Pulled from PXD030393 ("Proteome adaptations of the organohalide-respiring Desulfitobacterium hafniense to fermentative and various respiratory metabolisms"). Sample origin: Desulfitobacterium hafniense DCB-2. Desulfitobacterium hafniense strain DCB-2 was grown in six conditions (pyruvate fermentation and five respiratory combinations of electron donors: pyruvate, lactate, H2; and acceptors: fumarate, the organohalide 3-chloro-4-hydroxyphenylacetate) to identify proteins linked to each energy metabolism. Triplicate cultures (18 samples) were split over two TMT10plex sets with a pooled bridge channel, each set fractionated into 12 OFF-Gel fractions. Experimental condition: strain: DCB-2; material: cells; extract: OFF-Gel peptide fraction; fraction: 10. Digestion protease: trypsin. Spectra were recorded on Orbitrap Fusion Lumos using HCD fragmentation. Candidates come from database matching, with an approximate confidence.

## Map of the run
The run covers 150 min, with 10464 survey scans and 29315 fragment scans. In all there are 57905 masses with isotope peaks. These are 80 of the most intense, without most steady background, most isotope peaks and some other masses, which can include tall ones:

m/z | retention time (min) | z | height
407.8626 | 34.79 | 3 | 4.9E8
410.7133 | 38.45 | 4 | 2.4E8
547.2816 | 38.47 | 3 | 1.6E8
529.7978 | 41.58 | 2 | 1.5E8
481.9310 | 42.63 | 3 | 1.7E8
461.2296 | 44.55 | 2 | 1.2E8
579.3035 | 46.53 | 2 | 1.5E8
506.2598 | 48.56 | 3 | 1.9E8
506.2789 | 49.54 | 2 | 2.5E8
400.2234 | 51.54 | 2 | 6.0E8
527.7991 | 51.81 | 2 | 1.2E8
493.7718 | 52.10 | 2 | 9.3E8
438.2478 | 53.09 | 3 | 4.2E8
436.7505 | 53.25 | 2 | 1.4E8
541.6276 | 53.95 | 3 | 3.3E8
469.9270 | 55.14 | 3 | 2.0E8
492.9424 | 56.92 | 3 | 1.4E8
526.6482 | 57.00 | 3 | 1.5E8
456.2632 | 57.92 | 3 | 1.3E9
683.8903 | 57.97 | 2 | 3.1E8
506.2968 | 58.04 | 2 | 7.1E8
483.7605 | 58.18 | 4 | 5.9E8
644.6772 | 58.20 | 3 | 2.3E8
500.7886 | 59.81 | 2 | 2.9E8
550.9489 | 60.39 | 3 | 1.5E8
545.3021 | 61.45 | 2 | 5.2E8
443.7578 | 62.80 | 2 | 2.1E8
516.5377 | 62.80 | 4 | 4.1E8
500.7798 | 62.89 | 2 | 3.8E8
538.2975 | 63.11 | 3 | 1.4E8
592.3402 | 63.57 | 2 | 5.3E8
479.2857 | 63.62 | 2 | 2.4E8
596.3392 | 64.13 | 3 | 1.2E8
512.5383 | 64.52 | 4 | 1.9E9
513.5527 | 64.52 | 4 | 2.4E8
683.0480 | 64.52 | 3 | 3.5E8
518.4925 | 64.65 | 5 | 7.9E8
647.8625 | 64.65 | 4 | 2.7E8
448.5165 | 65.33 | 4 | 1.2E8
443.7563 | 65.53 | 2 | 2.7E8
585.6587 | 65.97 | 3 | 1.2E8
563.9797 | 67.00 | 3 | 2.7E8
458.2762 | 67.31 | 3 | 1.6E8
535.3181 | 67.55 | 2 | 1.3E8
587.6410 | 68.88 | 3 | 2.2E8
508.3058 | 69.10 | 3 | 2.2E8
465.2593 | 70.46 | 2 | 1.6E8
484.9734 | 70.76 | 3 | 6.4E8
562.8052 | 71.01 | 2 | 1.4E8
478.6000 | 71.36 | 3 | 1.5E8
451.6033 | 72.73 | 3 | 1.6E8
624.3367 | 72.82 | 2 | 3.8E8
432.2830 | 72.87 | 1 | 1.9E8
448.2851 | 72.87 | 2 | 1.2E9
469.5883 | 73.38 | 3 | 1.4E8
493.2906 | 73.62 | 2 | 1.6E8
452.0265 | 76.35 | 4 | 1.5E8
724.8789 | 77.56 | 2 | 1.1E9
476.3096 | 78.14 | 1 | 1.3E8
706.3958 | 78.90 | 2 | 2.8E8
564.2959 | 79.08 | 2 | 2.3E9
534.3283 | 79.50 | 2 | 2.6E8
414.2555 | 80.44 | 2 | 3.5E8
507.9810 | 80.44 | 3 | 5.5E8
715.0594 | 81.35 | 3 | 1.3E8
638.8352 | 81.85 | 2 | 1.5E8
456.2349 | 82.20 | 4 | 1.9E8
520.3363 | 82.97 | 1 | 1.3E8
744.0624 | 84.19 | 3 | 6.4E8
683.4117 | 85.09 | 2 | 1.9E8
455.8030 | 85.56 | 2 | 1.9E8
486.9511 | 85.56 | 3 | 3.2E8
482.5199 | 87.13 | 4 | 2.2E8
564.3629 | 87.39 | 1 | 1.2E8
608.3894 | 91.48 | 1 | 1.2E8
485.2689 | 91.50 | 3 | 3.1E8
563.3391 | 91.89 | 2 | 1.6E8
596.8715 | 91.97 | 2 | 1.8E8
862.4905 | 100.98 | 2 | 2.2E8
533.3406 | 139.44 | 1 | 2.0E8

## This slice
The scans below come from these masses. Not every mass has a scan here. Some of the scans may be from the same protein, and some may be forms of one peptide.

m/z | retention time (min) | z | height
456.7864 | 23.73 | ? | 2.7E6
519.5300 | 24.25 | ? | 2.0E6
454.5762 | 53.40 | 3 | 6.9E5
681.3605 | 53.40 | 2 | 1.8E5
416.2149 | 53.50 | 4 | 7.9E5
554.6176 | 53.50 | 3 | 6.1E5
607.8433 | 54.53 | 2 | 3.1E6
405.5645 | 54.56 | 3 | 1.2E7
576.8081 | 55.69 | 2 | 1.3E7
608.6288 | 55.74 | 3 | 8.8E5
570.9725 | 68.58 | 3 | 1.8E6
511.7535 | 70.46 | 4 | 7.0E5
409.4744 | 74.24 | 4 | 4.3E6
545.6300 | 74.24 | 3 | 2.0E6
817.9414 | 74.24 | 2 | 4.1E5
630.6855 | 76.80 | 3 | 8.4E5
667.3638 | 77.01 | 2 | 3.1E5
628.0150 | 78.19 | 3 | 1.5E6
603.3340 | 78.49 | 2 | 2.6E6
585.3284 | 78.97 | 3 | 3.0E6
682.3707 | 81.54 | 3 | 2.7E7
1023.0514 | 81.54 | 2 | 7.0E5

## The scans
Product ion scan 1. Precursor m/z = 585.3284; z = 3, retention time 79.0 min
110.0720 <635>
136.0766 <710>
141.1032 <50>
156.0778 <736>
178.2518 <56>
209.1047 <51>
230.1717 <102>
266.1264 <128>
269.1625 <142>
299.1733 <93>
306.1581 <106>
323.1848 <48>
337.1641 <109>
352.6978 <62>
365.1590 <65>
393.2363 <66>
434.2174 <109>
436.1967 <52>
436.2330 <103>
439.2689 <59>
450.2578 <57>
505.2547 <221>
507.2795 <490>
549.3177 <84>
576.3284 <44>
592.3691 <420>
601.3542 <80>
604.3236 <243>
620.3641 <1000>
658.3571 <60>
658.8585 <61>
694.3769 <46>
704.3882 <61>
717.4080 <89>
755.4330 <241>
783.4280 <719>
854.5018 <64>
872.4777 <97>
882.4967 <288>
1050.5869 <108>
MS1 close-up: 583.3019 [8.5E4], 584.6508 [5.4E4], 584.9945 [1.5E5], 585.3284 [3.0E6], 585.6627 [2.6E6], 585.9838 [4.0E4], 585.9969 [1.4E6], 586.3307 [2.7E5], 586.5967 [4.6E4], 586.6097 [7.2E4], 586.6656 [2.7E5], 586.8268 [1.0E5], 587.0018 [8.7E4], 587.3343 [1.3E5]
Peptide: [TMT6plex]-YGGIYVPAHQAVIH
Probability correct: 99%
Alternative assignments: -
Explained peaks: 620.36 = b4, 156.08 = y1, 783.43 = b5, 136.08 = Y immonium, 110.07 = H immonium, 507.28 = b3, 592.37 = a4, 882.50 = b6, 604.32 = internal-PAHQAV, 755.43 = a5, 505.25 = internal-PAHQA, 269.16 = y2, 266.13 = internal-HQ, 434.22 = internal-PAHQ, 337.16 = internal-AHQ, 1050.59 = b8, 306.16 = internal-PAH, 436.23 = internal-HQAV, 230.17 = cleaved tag, 872.48 = y8, 299.17 = internal-QAV, 393.24 = b1, 854.50 = a6, 352.70 = y6^2, 658.86 = b10^2 isotope, 704.39 = y6, 658.36 = b10^2, 439.27 = y4, 450.26 = b2, 209.10 = internal-AH

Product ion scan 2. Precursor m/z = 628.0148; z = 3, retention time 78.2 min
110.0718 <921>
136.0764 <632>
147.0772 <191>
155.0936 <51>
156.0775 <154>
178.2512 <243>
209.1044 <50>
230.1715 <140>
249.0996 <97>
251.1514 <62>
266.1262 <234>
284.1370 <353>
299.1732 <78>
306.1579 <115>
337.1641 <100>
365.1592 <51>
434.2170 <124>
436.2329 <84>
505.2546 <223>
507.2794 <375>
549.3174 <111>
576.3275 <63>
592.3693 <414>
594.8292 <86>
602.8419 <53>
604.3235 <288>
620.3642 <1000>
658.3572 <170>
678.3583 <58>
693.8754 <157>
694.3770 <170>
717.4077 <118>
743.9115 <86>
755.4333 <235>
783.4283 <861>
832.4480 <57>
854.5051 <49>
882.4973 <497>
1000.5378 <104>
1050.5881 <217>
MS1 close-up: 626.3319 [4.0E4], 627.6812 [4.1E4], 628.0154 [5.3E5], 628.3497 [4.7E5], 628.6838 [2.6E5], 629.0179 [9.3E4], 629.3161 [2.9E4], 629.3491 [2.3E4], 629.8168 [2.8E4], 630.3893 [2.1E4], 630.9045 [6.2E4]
Against scan 1, this peptide measures about 128.06 Da heavier. Shared peaks include that scan's b3, b4, b5, b6, b8 and b10^2. Shifted by that mass: scan 1's y1 to 284.14 (y2 here), y6 to 832.45 (y7 here), y8 to 1000.54 (y9 here).
Peptide: [TMT6plex]-YGGIYVPAHQAVIHQ
Probability correct: 99%
Alternative assignments: -
Explained peaks: 620.36 = b4, 110.07 = H immonium, 783.43 = b5, 136.08 = Y immonium, 882.50 = b6, 592.37 = a4, 507.28 = b3, 284.14 = y2, 604.32 = internal-PAHQAV, 755.43 = a5, 266.13 = y2-H2O, 505.25 = internal-PAHQA, 1050.59 = b8, 147.08 = y1, 694.38 = b11^2 isotope, 658.36 = b10^2, 693.88 = b11^2, 230.17 = cleaved tag, 434.22 = internal-PAHQ, 306.16 = internal-PAH, 1000.54 = y9, 337.16 = internal-AHQ, 436.23 = internal-HQAV, 299.17 = internal-QAV, 251.15 = internal-IH, 678.36 = y6-NH3, 832.45 = y7, 209.10 = internal-AH, 854.51 = a6

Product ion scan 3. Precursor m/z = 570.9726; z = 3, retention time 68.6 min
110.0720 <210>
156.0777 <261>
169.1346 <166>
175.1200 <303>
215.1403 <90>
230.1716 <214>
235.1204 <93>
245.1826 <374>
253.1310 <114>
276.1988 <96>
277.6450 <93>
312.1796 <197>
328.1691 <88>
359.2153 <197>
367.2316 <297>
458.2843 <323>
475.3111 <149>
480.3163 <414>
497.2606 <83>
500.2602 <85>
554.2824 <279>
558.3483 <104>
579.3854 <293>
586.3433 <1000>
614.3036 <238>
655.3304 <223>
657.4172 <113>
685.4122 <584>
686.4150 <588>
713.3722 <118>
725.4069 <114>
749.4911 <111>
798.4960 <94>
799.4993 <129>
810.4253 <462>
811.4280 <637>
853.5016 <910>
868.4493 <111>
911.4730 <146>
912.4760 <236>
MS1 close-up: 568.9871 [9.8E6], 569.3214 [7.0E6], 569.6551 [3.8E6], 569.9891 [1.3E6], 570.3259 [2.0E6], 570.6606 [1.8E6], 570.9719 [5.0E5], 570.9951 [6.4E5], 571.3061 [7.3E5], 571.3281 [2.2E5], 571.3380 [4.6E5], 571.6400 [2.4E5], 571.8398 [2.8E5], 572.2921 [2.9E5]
Peptide: [TMT6plex]-HLVIGVGC[Trioxidation]TGGQHR
Probability correct: 85%
Alternative assignments: -
Explained peaks: 480.32 = b2, 175.12 = y1, 367.23 = b1, 579.39 = b3, 554.28 = y5, 655.33 = y6, 230.17 = cleaved tag, 110.07 = H immonium, 312.18 = y2, 749.49 = b5, 277.65 = y5^2, 328.17 = y6^2, 497.26 = y4

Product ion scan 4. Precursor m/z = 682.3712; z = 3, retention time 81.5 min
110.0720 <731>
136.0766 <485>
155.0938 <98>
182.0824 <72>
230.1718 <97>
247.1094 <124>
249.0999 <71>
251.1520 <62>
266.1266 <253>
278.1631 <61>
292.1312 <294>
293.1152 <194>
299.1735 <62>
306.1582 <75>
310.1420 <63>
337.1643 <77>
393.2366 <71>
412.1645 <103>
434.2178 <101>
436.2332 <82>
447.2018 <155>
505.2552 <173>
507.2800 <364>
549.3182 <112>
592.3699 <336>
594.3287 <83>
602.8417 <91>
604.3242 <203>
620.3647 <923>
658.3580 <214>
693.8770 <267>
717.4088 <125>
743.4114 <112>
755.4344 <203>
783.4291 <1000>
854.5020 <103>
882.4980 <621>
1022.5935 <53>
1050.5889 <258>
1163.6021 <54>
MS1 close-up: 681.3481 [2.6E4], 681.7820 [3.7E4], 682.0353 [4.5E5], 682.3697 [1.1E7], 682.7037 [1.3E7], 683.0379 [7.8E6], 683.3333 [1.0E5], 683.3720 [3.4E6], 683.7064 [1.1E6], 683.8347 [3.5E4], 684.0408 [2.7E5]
Compared with scan 2, this peptide measures about 163.07 Da heavier. Recurring here: that scan's b3, b4, b5, b6, b8, b10^2 and b11^2. Moved by the same mass: that scan's y1 to 310.14 (y2 here), y2 to 447.20 (y3 here), y9 to 1163.60 (y10 here).
Peptide: [TMT6plex]-YGGIYVPAHQAVIHQY
Probability correct: 99%
Alternative assignments: -
Explained peaks: 783.43 = b5, 620.36 = b4, 110.07 = H immonium, 882.50 = b6, 136.08 = Y immonium, 507.28 = b3, 592.37 = a4, 292.13 = y2-H2O, 693.88 = b11^2, 1050.59 = b8, 266.13 = internal-HQ, 658.36 = b10^2, 604.32 = internal-PAHQAV, 755.43 = a5, 293.12 = y2-NH3, 505.26 = internal-PAHQA, 447.20 = y3, 743.41 = b12^2, 854.50 = a6, 434.22 = internal-PAHQ, 230.17 = cleaved tag, 594.33 = b9^2, 436.23 = internal-HQAV, 337.16 = internal-AHQ, 306.16 = internal-PAH, 182.08 = y1, 393.24 = b1, 310.14 = y2, 251.15 = internal-IH, 299.17 = internal-QAV, 1163.60 = y10, 1022.59 = a8

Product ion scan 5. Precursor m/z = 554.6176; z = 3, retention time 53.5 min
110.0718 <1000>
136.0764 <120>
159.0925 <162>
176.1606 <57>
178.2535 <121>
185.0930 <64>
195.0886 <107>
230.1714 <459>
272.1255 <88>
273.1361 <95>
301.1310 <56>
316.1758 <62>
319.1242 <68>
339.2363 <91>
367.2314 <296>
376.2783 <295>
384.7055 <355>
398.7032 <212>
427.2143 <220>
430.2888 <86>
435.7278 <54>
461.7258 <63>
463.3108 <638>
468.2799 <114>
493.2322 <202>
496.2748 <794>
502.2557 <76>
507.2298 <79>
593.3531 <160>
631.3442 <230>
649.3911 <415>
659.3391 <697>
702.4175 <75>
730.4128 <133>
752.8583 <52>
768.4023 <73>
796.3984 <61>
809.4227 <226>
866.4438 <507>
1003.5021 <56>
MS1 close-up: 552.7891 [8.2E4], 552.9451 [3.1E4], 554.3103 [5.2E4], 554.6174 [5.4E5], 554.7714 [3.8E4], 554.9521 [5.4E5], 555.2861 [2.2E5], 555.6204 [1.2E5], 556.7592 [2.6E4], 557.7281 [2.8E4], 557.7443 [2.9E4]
Peptide: [TMT6plex]-HEYHGC[Carbamidomethyl]WSK[TMT6plex]
Probability correct: 99%
Alternative assignments: -
Explained peaks: 110.07 = H immonium, 496.27 = b2, 659.34 = b3, 463.31 = y2, 866.44 = y5, 230.17 = cleaved tag, 649.39 = y3, 367.23 = b1, 376.28 = y1, 631.34 = a3, 809.42 = y4, 427.21 = b5^2, 398.70 = b4^2, 159.09 = W immonium, 136.08 = Y immonium, 468.28 = a2, 195.09 = internal-HG, 273.14 = internal-YH-CO, 339.24 = a1, 507.23 = b6^2, 502.26 = y6^2, 768.40 = a4, 796.40 = b4, 301.13 = internal-YH, 1003.50 = y6

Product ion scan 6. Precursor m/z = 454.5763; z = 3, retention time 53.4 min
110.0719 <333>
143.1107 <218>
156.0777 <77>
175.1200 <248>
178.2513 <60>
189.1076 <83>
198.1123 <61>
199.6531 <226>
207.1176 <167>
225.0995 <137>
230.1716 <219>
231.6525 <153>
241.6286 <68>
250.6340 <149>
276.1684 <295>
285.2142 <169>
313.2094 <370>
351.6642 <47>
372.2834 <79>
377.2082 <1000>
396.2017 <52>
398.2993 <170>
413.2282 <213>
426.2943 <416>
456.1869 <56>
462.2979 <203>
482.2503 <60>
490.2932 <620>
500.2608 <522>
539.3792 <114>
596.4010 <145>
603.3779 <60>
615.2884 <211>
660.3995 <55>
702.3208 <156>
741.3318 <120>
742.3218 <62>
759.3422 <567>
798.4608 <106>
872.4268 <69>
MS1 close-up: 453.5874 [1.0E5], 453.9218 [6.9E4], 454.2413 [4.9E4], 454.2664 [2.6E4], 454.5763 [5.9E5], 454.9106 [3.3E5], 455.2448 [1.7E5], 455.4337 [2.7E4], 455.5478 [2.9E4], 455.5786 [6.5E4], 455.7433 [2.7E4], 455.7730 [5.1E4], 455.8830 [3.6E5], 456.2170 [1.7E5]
Peptide: [TMT6plex]-M[Oxidation]ILGSDSHTR
Probability correct: 99%
Alternative assignments: -
Explained peaks: 377.21 = b1, 490.29 = b2, 759.34 = y7, 500.26 = y4, 426.29 = b2-CH4SO, 110.07 = H immonium, 276.17 = y2, 175.12 = y1, 230.17 = cleaved tag, 413.23 = y3, 615.29 = y5, 462.30 = a2, 207.12 = y3^2, 702.32 = y6, 250.63 = y4^2, 596.40 = b4-CH4SO, 225.10 = internal-SH, 741.33 = y7-H2O, 539.38 = b3-CH4SO, 798.46 = b6-CH4SO, 872.43 = y8, 241.63 = y4-H2O^2, 742.32 = y7-NH3, 198.11 = y3-H2O^2, 482.25 = y4-H2O, 603.38 = b3, 660.40 = b4, 396.20 = y3-NH3, 351.66 = y6^2

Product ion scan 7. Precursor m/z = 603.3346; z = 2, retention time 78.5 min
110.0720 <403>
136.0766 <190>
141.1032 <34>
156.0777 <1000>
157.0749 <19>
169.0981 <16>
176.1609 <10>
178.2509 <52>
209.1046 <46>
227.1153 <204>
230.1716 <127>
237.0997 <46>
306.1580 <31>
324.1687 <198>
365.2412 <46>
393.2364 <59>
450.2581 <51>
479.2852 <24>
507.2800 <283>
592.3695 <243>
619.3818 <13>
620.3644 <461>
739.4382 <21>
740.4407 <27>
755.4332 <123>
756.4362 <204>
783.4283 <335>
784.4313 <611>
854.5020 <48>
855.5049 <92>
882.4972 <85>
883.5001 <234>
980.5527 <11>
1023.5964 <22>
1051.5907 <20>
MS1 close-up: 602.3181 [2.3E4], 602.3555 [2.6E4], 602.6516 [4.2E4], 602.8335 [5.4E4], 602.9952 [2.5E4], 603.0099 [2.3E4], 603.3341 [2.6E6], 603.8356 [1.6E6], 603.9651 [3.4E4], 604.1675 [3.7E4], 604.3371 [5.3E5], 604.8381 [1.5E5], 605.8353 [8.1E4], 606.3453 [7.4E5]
Compared with scan 1, the neutral mass is about 548.31 Da lighter. Shared peaks include scan 1's b1, b2, b3, b4, b5, b6 and y1. Moved by the same mass: that scan's y8 to 324.17 (y3 here).
Peptide: [TMT6plex]-YGGIYVPAH
Probability correct: 99%
Alternative assignments: -
Explained peaks: 156.08 = y1, 620.36 = b4, 110.07 = H immonium, 783.43 = b5, 507.28 = b3, 592.37 = a4, 227.12 = y2, 324.17 = y3, 136.08 = Y immonium, 230.17 = cleaved tag, 755.43 = a5, 882.50 = b6, 393.24 = b1, 450.26 = b2, 854.50 = a6, 209.10 = y2-H2O, 365.24 = a1, 141.10 = internal-PA-CO, 306.16 = y3-H2O, 479.29 = a3, 169.10 = internal-PA

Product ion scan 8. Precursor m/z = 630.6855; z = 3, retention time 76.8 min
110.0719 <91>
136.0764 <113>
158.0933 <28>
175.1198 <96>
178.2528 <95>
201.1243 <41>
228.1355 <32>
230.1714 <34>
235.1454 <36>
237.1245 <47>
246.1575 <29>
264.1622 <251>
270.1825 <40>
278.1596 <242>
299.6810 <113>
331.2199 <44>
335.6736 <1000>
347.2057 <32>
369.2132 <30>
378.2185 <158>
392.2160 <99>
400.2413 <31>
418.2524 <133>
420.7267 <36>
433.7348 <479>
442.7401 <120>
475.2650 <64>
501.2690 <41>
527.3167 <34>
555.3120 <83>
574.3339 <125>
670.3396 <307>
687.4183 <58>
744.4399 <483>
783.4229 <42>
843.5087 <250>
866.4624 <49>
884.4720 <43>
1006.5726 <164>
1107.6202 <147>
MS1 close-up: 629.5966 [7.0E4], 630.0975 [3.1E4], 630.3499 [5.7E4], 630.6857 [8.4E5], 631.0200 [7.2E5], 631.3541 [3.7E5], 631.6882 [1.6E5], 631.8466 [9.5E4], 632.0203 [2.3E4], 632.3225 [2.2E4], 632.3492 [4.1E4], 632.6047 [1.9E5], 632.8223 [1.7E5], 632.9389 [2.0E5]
Peptide: [TMT6plex]-TSHDITYVGIVQTAR
Probability correct: 99%
Alternative assignments: -
Explained peaks: 335.67 = b4^2, 744.44 = y7, 433.73 = b6-H2O^2, 670.34 = b4, 843.51 = y8, 278.16 = b3^2, 1006.57 = y9, 1107.62 = y10, 418.25 = b2, 574.33 = y5, 442.74 = b6^2, 136.08 = Y immonium, 392.22 = b5^2, 175.12 = y1, 110.07 = H immonium, 555.31 = b3, 475.27 = y4, 687.42 = y6, 866.46 = b6-H2O, 331.22 = b1, 884.47 = b6, 783.42 = b5, 270.18 = internal-VGI, 230.17 = cleaved tag, 527.32 = a3, 228.14 = internal-VQ, 347.21 = y3, 400.24 = b2-H2O, 246.16 = y2, 158.09 = y1-NH3

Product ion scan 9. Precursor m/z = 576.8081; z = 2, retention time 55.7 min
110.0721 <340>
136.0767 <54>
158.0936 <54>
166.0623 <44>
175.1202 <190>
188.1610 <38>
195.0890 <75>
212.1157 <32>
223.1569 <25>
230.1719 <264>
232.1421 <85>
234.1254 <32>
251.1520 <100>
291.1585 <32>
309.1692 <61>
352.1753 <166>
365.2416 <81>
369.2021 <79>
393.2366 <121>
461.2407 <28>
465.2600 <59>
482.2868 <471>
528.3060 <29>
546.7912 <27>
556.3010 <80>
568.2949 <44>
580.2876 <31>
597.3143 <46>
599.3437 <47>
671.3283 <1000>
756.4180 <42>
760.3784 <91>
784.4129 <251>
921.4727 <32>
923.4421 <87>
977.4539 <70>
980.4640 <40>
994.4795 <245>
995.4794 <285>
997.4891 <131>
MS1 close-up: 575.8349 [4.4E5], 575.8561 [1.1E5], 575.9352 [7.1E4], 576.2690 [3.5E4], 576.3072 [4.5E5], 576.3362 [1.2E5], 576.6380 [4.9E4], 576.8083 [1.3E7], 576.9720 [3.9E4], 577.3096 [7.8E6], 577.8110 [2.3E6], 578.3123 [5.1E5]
Peptide: [TMT6plex]-YYDIHGR
Probability correct: 99%
Alternative assignments: -
Explained peaks: 671.33 = b3, 482.29 = y4, 110.07 = H immonium, 230.17 = cleaved tag, 784.41 = b4, 175.12 = y1, 352.18 = y3-NH3, 393.24 = b1, 251.15 = internal-IH, 760.38 = y6, 232.14 = y2, 365.24 = a1, 556.30 = b2, 369.20 = y3, 195.09 = internal-HG, 465.26 = y4-NH3, 158.09 = y1-NH3, 136.08 = Y immonium, 597.31 = y5, 568.29 = prec-NH3^2, 756.42 = a4, 921.47 = b5, 580.29 = y5-NH3, 528.31 = a2, 461.24 = b5^2, 223.16 = internal-IH-CO

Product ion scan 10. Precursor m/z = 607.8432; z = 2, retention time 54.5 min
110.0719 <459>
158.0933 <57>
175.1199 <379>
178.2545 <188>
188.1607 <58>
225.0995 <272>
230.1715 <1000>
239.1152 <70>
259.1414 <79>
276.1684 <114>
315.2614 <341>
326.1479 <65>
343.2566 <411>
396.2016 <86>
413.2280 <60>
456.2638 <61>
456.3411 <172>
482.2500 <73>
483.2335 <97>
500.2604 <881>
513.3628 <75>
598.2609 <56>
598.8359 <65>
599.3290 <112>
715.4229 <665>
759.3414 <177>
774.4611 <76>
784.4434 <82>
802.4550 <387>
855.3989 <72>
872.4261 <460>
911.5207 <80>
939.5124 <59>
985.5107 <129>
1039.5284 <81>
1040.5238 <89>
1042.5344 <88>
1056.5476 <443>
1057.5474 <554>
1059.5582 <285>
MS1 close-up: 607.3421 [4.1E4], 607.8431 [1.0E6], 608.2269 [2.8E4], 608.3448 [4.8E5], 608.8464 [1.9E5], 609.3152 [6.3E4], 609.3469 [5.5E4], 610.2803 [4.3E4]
Against scan 6, this peptide measures about 147.04 Da lighter. The peaks in common include that scan's y1, y2, y3, y4, y7 and y8. Moved by the same mass: that scan's b2 to 343.26 (b1 here), b3 to 456.34 (b2 here), b4 to 513.36 (b3 here).
Peptide: [TMT6plex]-ILGSDSHTR
Probability correct: 99%
Alternative assignments: -
Explained peaks: 230.17 = cleaved tag, 500.26 = y4, 715.42 = b5, 872.43 = y8, 110.07 = H immonium, 343.26 = b1, 802.46 = b6, 175.12 = y1, 315.26 = a1, 225.10 = internal-SH, 759.34 = y7, 456.34 = b2, 276.17 = y2, 599.33 = prec-NH3^2, 483.23 = y4-NH3, 396.20 = y3-NH3, 784.44 = b6-H2O, 911.52 = a7, 259.14 = y2-NH3, 774.46 = a6, 513.36 = b3, 482.25 = y4-H2O, 855.40 = y8-NH3, 239.12 = internal-HT, 598.84 = prec-H2O^2, 326.15 = internal-SHT, 413.23 = y3, 939.51 = b7, 158.09 = y1-NH3, 598.26 = y5-NH3

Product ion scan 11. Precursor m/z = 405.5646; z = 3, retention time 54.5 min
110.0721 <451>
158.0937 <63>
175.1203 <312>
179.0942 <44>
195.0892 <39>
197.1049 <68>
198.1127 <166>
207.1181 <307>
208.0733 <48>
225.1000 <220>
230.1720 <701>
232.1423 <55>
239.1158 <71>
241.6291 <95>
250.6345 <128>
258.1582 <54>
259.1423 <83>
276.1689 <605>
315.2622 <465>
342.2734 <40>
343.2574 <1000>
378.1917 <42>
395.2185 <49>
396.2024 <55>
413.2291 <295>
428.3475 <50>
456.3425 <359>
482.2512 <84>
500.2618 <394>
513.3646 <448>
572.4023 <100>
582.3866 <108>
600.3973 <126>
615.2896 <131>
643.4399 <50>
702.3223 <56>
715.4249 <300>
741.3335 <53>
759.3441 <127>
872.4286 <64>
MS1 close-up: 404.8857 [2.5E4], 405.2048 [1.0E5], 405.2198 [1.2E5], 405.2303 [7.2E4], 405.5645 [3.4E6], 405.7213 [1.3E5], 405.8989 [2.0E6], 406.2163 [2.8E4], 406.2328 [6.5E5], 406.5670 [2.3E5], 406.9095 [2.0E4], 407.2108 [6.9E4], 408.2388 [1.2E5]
Same neutral mass as scan 10, in a different charge state and at about the same time. The peaks in common include that scan's b3, b5, y1, y2, y3, y4, y7 and y8.
Peptide: [TMT6plex]-ILGSDSHTR
Probability correct: 99%
Alternative assignments: -
Explained peaks: 343.26 = b1, 230.17 = cleaved tag, 276.17 = y2, 315.26 = a1, 110.07 = H immonium, 513.36 = b3, 500.26 = y4, 456.34 = b2, 175.12 = y1, 207.12 = y3^2, 715.42 = b5, 413.23 = y3, 225.10 = internal-SH, 198.11 = y3-H2O^2, 615.29 = y5, 250.63 = y4^2, 759.34 = y7, 600.40 = b4, 582.39 = b4-H2O, 572.40 = a4, 241.63 = y4-H2O^2, 482.25 = y4-H2O, 259.14 = y2-NH3, 239.12 = internal-HT, 197.10 = internal-SH-CO, 872.43 = y8, 158.09 = y1-NH3, 702.32 = y6, 396.20 = y3-NH3, 258.16 = y2-H2O, 741.33 = y7-H2O, 428.35 = a2, 395.22 = y3-H2O

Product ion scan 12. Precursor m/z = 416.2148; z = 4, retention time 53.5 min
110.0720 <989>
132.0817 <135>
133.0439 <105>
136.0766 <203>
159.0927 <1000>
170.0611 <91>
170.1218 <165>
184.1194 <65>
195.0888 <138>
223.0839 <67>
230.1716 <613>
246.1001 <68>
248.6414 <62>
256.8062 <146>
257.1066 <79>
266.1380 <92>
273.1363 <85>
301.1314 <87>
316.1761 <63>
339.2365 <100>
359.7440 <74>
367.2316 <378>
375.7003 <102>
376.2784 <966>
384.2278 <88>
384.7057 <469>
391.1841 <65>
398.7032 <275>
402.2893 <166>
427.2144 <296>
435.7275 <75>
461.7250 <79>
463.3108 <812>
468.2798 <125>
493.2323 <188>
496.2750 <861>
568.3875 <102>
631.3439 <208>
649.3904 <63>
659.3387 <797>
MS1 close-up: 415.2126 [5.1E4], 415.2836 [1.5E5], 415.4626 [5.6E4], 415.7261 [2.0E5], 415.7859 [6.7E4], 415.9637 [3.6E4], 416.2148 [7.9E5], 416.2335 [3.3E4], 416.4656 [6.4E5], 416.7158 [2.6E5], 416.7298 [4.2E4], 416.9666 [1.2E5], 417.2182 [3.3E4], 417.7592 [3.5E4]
Same neutral mass as scan 5, in a different charge state and at about the same time. Shared peaks include scan 5's b1, b2, b3, b4^2, b5^2, y1, y2 and y3.
Peptide: [TMT6plex]-HEYHGC[Carbamidomethyl]WSK[TMT6plex]
Probability correct: 99%
Alternative assignments: -
Explained peaks: 159.09 = W immonium, 110.07 = H immonium, 376.28 = y1, 496.28 = b2, 463.31 = y2, 659.34 = b3, 230.17 = cleaved tag, 367.23 = b1, 427.21 = b5^2, 398.70 = b4^2, 631.34 = a3, 136.08 = Y immonium, 195.09 = internal-HG, 468.28 = a2, 133.04 = C(cam) immonium, 339.24 = a1, 266.14 = b4^3, 301.13 = internal-YH, 273.14 = internal-YH-CO, 184.12 = b1^2, 649.39 = y3, 248.64 = b2^2

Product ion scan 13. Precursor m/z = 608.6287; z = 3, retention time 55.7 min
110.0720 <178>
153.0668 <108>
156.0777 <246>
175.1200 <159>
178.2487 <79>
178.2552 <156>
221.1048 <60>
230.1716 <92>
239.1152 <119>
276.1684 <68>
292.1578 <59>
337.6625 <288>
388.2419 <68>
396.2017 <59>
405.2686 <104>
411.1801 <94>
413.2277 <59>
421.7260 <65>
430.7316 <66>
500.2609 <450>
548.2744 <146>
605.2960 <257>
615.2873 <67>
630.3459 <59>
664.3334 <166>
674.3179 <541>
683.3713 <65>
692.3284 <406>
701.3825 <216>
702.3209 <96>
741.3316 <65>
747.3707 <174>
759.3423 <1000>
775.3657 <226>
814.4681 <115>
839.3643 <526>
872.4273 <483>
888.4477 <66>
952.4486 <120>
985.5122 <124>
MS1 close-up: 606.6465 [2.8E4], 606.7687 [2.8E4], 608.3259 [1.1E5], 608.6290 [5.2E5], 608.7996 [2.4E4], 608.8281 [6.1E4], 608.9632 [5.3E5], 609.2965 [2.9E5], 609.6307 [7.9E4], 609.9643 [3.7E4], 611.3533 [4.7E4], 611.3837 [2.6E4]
Compared with scan 6, the neutral mass is about 462.16 Da heavier. The peaks in common include scan 6's y1, y2, y3, y4, y5, y6, y7 and y8. Moved by the same mass: that scan's b1 to 839.36 (b6 here), b2 to 952.45 (b7 here).
Peptide: [TMT6plex]-TGC[Carbamidomethyl]GSM[Oxidation]ILGSDSHTR
Probability correct: 99%
Alternative assignments: -
Explained peaks: 759.34 = y7, 674.32 = b5-H2O, 839.36 = b6, 872.43 = y8, 500.26 = y4, 692.33 = b5, 605.30 = b4, 775.37 = b6-CH4SO, 110.07 = H immonium, 664.33 = a5, 175.12 = y1, 548.27 = b3, 985.51 = y9, 952.45 = b7, 239.12 = internal-HT, 702.32 = y6, 230.17 = cleaved tag, 276.17 = y2, 388.24 = b2, 615.29 = y5, 888.45 = b7-CH4SO, 741.33 = y7-H2O, 221.10 = internal-HT-H2O, 396.20 = y3-NH3, 413.23 = y3

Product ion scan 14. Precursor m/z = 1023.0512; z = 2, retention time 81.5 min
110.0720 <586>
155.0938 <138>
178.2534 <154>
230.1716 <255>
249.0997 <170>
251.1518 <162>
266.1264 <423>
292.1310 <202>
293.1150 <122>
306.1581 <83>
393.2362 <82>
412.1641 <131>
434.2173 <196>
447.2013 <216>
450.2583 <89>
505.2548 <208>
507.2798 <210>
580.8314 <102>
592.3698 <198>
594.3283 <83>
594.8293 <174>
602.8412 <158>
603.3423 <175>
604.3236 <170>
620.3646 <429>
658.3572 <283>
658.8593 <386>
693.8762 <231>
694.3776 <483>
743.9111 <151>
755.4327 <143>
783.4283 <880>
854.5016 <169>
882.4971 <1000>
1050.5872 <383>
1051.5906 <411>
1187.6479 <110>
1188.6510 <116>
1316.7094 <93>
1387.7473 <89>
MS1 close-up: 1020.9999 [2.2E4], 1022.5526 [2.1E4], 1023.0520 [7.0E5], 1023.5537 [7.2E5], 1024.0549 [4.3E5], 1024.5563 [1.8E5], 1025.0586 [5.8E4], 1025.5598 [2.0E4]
The same neutral mass as scan 4, in a different charge state and at about the same time. Shared peaks include that scan's b4, b5, b6, b8, b9^2, b10^2, b11^2 and y3.
Peptide: [TMT6plex]-YGGIYVPAHQAVIHQY
Probability correct: 99%
Alternative assignments: -
Explained peaks: 882.50 = b6, 783.43 = b5, 110.07 = H immonium, 620.36 = b4, 266.13 = internal-HQ, 1051.59 = b8 isotope, 658.86 = b10^2 isotope, 1050.59 = b8, 658.36 = b10^2, 230.17 = cleaved tag, 693.88 = b11^2, 447.20 = y3, 507.28 = b3, 505.25 = internal-PAHQA, 292.13 = y2-H2O, 592.37 = a4, 434.22 = internal-PAHQ, 604.32 = internal-PAHQAV, 854.50 = a6, 251.15 = internal-IH, 755.43 = a5, 293.12 = y2-NH3, 1188.65 = b9 isotope, 1187.65 = b9, 450.26 = b2, 594.33 = b9^2, 306.16 = internal-PAH, 393.24 = b1

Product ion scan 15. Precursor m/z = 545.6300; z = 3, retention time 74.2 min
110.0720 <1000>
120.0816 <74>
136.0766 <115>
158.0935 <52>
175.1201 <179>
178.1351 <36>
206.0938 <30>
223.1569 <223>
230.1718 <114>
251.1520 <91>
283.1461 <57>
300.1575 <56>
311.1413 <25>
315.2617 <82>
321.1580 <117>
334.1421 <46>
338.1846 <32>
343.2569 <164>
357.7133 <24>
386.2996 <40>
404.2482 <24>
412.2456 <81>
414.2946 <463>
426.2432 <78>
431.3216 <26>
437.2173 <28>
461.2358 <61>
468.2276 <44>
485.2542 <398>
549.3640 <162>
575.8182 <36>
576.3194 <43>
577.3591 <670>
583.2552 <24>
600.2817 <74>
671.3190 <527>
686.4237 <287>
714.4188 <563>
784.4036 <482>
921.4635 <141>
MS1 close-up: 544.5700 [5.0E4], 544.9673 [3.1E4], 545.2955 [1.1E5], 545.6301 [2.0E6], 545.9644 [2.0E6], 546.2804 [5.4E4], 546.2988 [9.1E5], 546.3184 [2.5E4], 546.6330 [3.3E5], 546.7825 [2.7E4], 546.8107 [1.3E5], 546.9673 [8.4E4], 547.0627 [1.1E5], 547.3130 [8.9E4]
Peptide: [TMT6plex]-IAYHHIADFYR
Probability correct: 99%
Alternative assignments: -
Explained peaks: 110.07 = H immonium, 577.36 = b3, 714.42 = b4, 671.32 = y5, 784.40 = y6, 414.29 = b2, 485.25 = y3, 686.42 = a4, 223.16 = internal-HI-CO, 175.12 = y1, 343.26 = b1, 549.36 = a3, 921.46 = y7, 321.16 = y2-NH3, 136.08 = Y immonium, 230.17 = cleaved tag, 251.15 = internal-HI, 315.26 = a1, 426.24 = b5^2, 120.08 = F immonium, 600.28 = y4, 461.24 = y7^2, 283.15 = internal-FY-CO, 300.16 = internal-IAD, 158.09 = y1-NH3, 334.14 = internal-ADF, 468.23 = y3-NH3, 576.32 = b8^2 isotope, 386.30 = a2, 575.82 = b8^2, 338.18 = y2, 437.22 = internal-HIAD, 311.14 = internal-FY, 583.26 = y4-NH3, 357.71 = b4^2

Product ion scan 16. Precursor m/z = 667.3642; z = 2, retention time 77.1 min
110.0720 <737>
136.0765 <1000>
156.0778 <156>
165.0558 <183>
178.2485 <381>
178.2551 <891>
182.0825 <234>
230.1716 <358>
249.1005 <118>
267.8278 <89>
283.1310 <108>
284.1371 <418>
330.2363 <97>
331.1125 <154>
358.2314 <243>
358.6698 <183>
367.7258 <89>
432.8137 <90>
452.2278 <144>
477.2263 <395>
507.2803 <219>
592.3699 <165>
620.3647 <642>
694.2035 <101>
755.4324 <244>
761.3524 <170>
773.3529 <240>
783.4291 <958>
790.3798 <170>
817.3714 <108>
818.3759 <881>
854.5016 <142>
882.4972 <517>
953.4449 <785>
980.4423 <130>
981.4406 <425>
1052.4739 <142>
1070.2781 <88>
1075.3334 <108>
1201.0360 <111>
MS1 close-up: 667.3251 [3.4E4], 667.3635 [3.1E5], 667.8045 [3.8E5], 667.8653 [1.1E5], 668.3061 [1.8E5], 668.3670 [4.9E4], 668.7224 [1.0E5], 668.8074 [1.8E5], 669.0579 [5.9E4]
Against scan 7, the neutral mass is about 128.06 Da heavier. Shared peaks include that scan's b3, b4, b5 and b6. Moved by the same mass: that scan's y1 to 284.14 (y2 here), y3 to 452.23 (y4 here).
Peptide: [TMT6plex]-YGGIYVPAHQ
Probability correct: 98%
Alternative assignments: -
Explained peaks: 136.08 = Y immonium, 783.43 = b5, 110.07 = H immonium, 620.36 = b4, 882.50 = b6, 284.14 = y2, 230.17 = cleaved tag, 755.43 = a5, 507.28 = b3, 592.37 = a4, 452.23 = y4, 854.50 = a6

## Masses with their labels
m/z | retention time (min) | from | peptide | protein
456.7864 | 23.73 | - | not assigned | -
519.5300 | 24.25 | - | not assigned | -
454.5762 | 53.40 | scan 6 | [TMT6plex]-M[Oxidation]ILGSDSHTR | Aconitate hydratase domain protein (B8FZW9)
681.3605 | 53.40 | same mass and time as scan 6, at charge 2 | [TMT6plex]-M[Oxidation]ILGSDSHTR | Aconitate hydratase domain protein (B8FZW9)
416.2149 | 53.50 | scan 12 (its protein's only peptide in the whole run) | [TMT6plex]-HEYHGC[Carbamidomethyl]WSK[TMT6plex] | Endoribonuclease YoeB (B8FVC3) (rests on one peptide)
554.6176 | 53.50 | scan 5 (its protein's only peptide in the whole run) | [TMT6plex]-HEYHGC[Carbamidomethyl]WSK[TMT6plex] | Endoribonuclease YoeB (B8FVC3) (rests on one peptide)
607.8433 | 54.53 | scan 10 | [TMT6plex]-ILGSDSHTR | Aconitate hydratase domain protein (B8FZW9)
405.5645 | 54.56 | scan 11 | [TMT6plex]-ILGSDSHTR | Aconitate hydratase domain protein (B8FZW9)
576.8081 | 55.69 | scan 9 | [TMT6plex]-YYDIHGR | Aconitate hydratase domain protein (B8FZW9)
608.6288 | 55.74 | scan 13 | [TMT6plex]-TGC[Carbamidomethyl]GSM[Oxidation]ILGSDSHTR | Aconitate hydratase domain protein (B8FZW9)
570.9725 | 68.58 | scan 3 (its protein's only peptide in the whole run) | [TMT6plex]-HLVIGVGC[Trioxidation]TGGQHR | Dhaf_4722 (rests on one peptide)
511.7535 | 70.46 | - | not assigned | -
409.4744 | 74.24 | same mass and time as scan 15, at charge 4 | [TMT6plex]-IAYHHIADFYR | RNA polymerase, sigma-24 subunit, ECF subfamily (B8FXE3)
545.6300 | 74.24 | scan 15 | [TMT6plex]-IAYHHIADFYR | RNA polymerase, sigma-24 subunit, ECF subfamily (B8FXE3)
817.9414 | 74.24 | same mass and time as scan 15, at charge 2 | [TMT6plex]-IAYHHIADFYR | RNA polymerase, sigma-24 subunit, ECF subfamily (B8FXE3)
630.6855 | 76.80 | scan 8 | [TMT6plex]-TSHDITYVGIVQTAR | Aconitate hydratase domain protein (B8FZW9)
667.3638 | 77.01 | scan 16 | [TMT6plex]-YGGIYVPAHQ | Aconitate hydratase domain protein (B8FZW9)
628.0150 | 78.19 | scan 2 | [TMT6plex]-YGGIYVPAHQAVIHQ | Aconitate hydratase domain protein (B8FZW9)
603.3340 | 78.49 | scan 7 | [TMT6plex]-YGGIYVPAH | Aconitate hydratase domain protein (B8FZW9)
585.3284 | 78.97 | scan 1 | [TMT6plex]-YGGIYVPAHQAVIH | Aconitate hydratase domain protein (B8FZW9)
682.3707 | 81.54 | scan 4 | [TMT6plex]-YGGIYVPAHQAVIHQY | Aconitate hydratase domain protein (B8FZW9)
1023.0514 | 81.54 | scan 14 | [TMT6plex]-YGGIYVPAHQAVIHQY | Aconitate hydratase domain protein (B8FZW9)

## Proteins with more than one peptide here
- Scans 1, 2, 4, 6, 7, 8, 9, 10, 11, 13, 14 and 16: 10 peptides of Aconitate hydratase domain protein (Dhaf_1133, B8FZW9). These scans cover residues 80-94, 136-151, 157-171 and 281-287 of its 783 residues.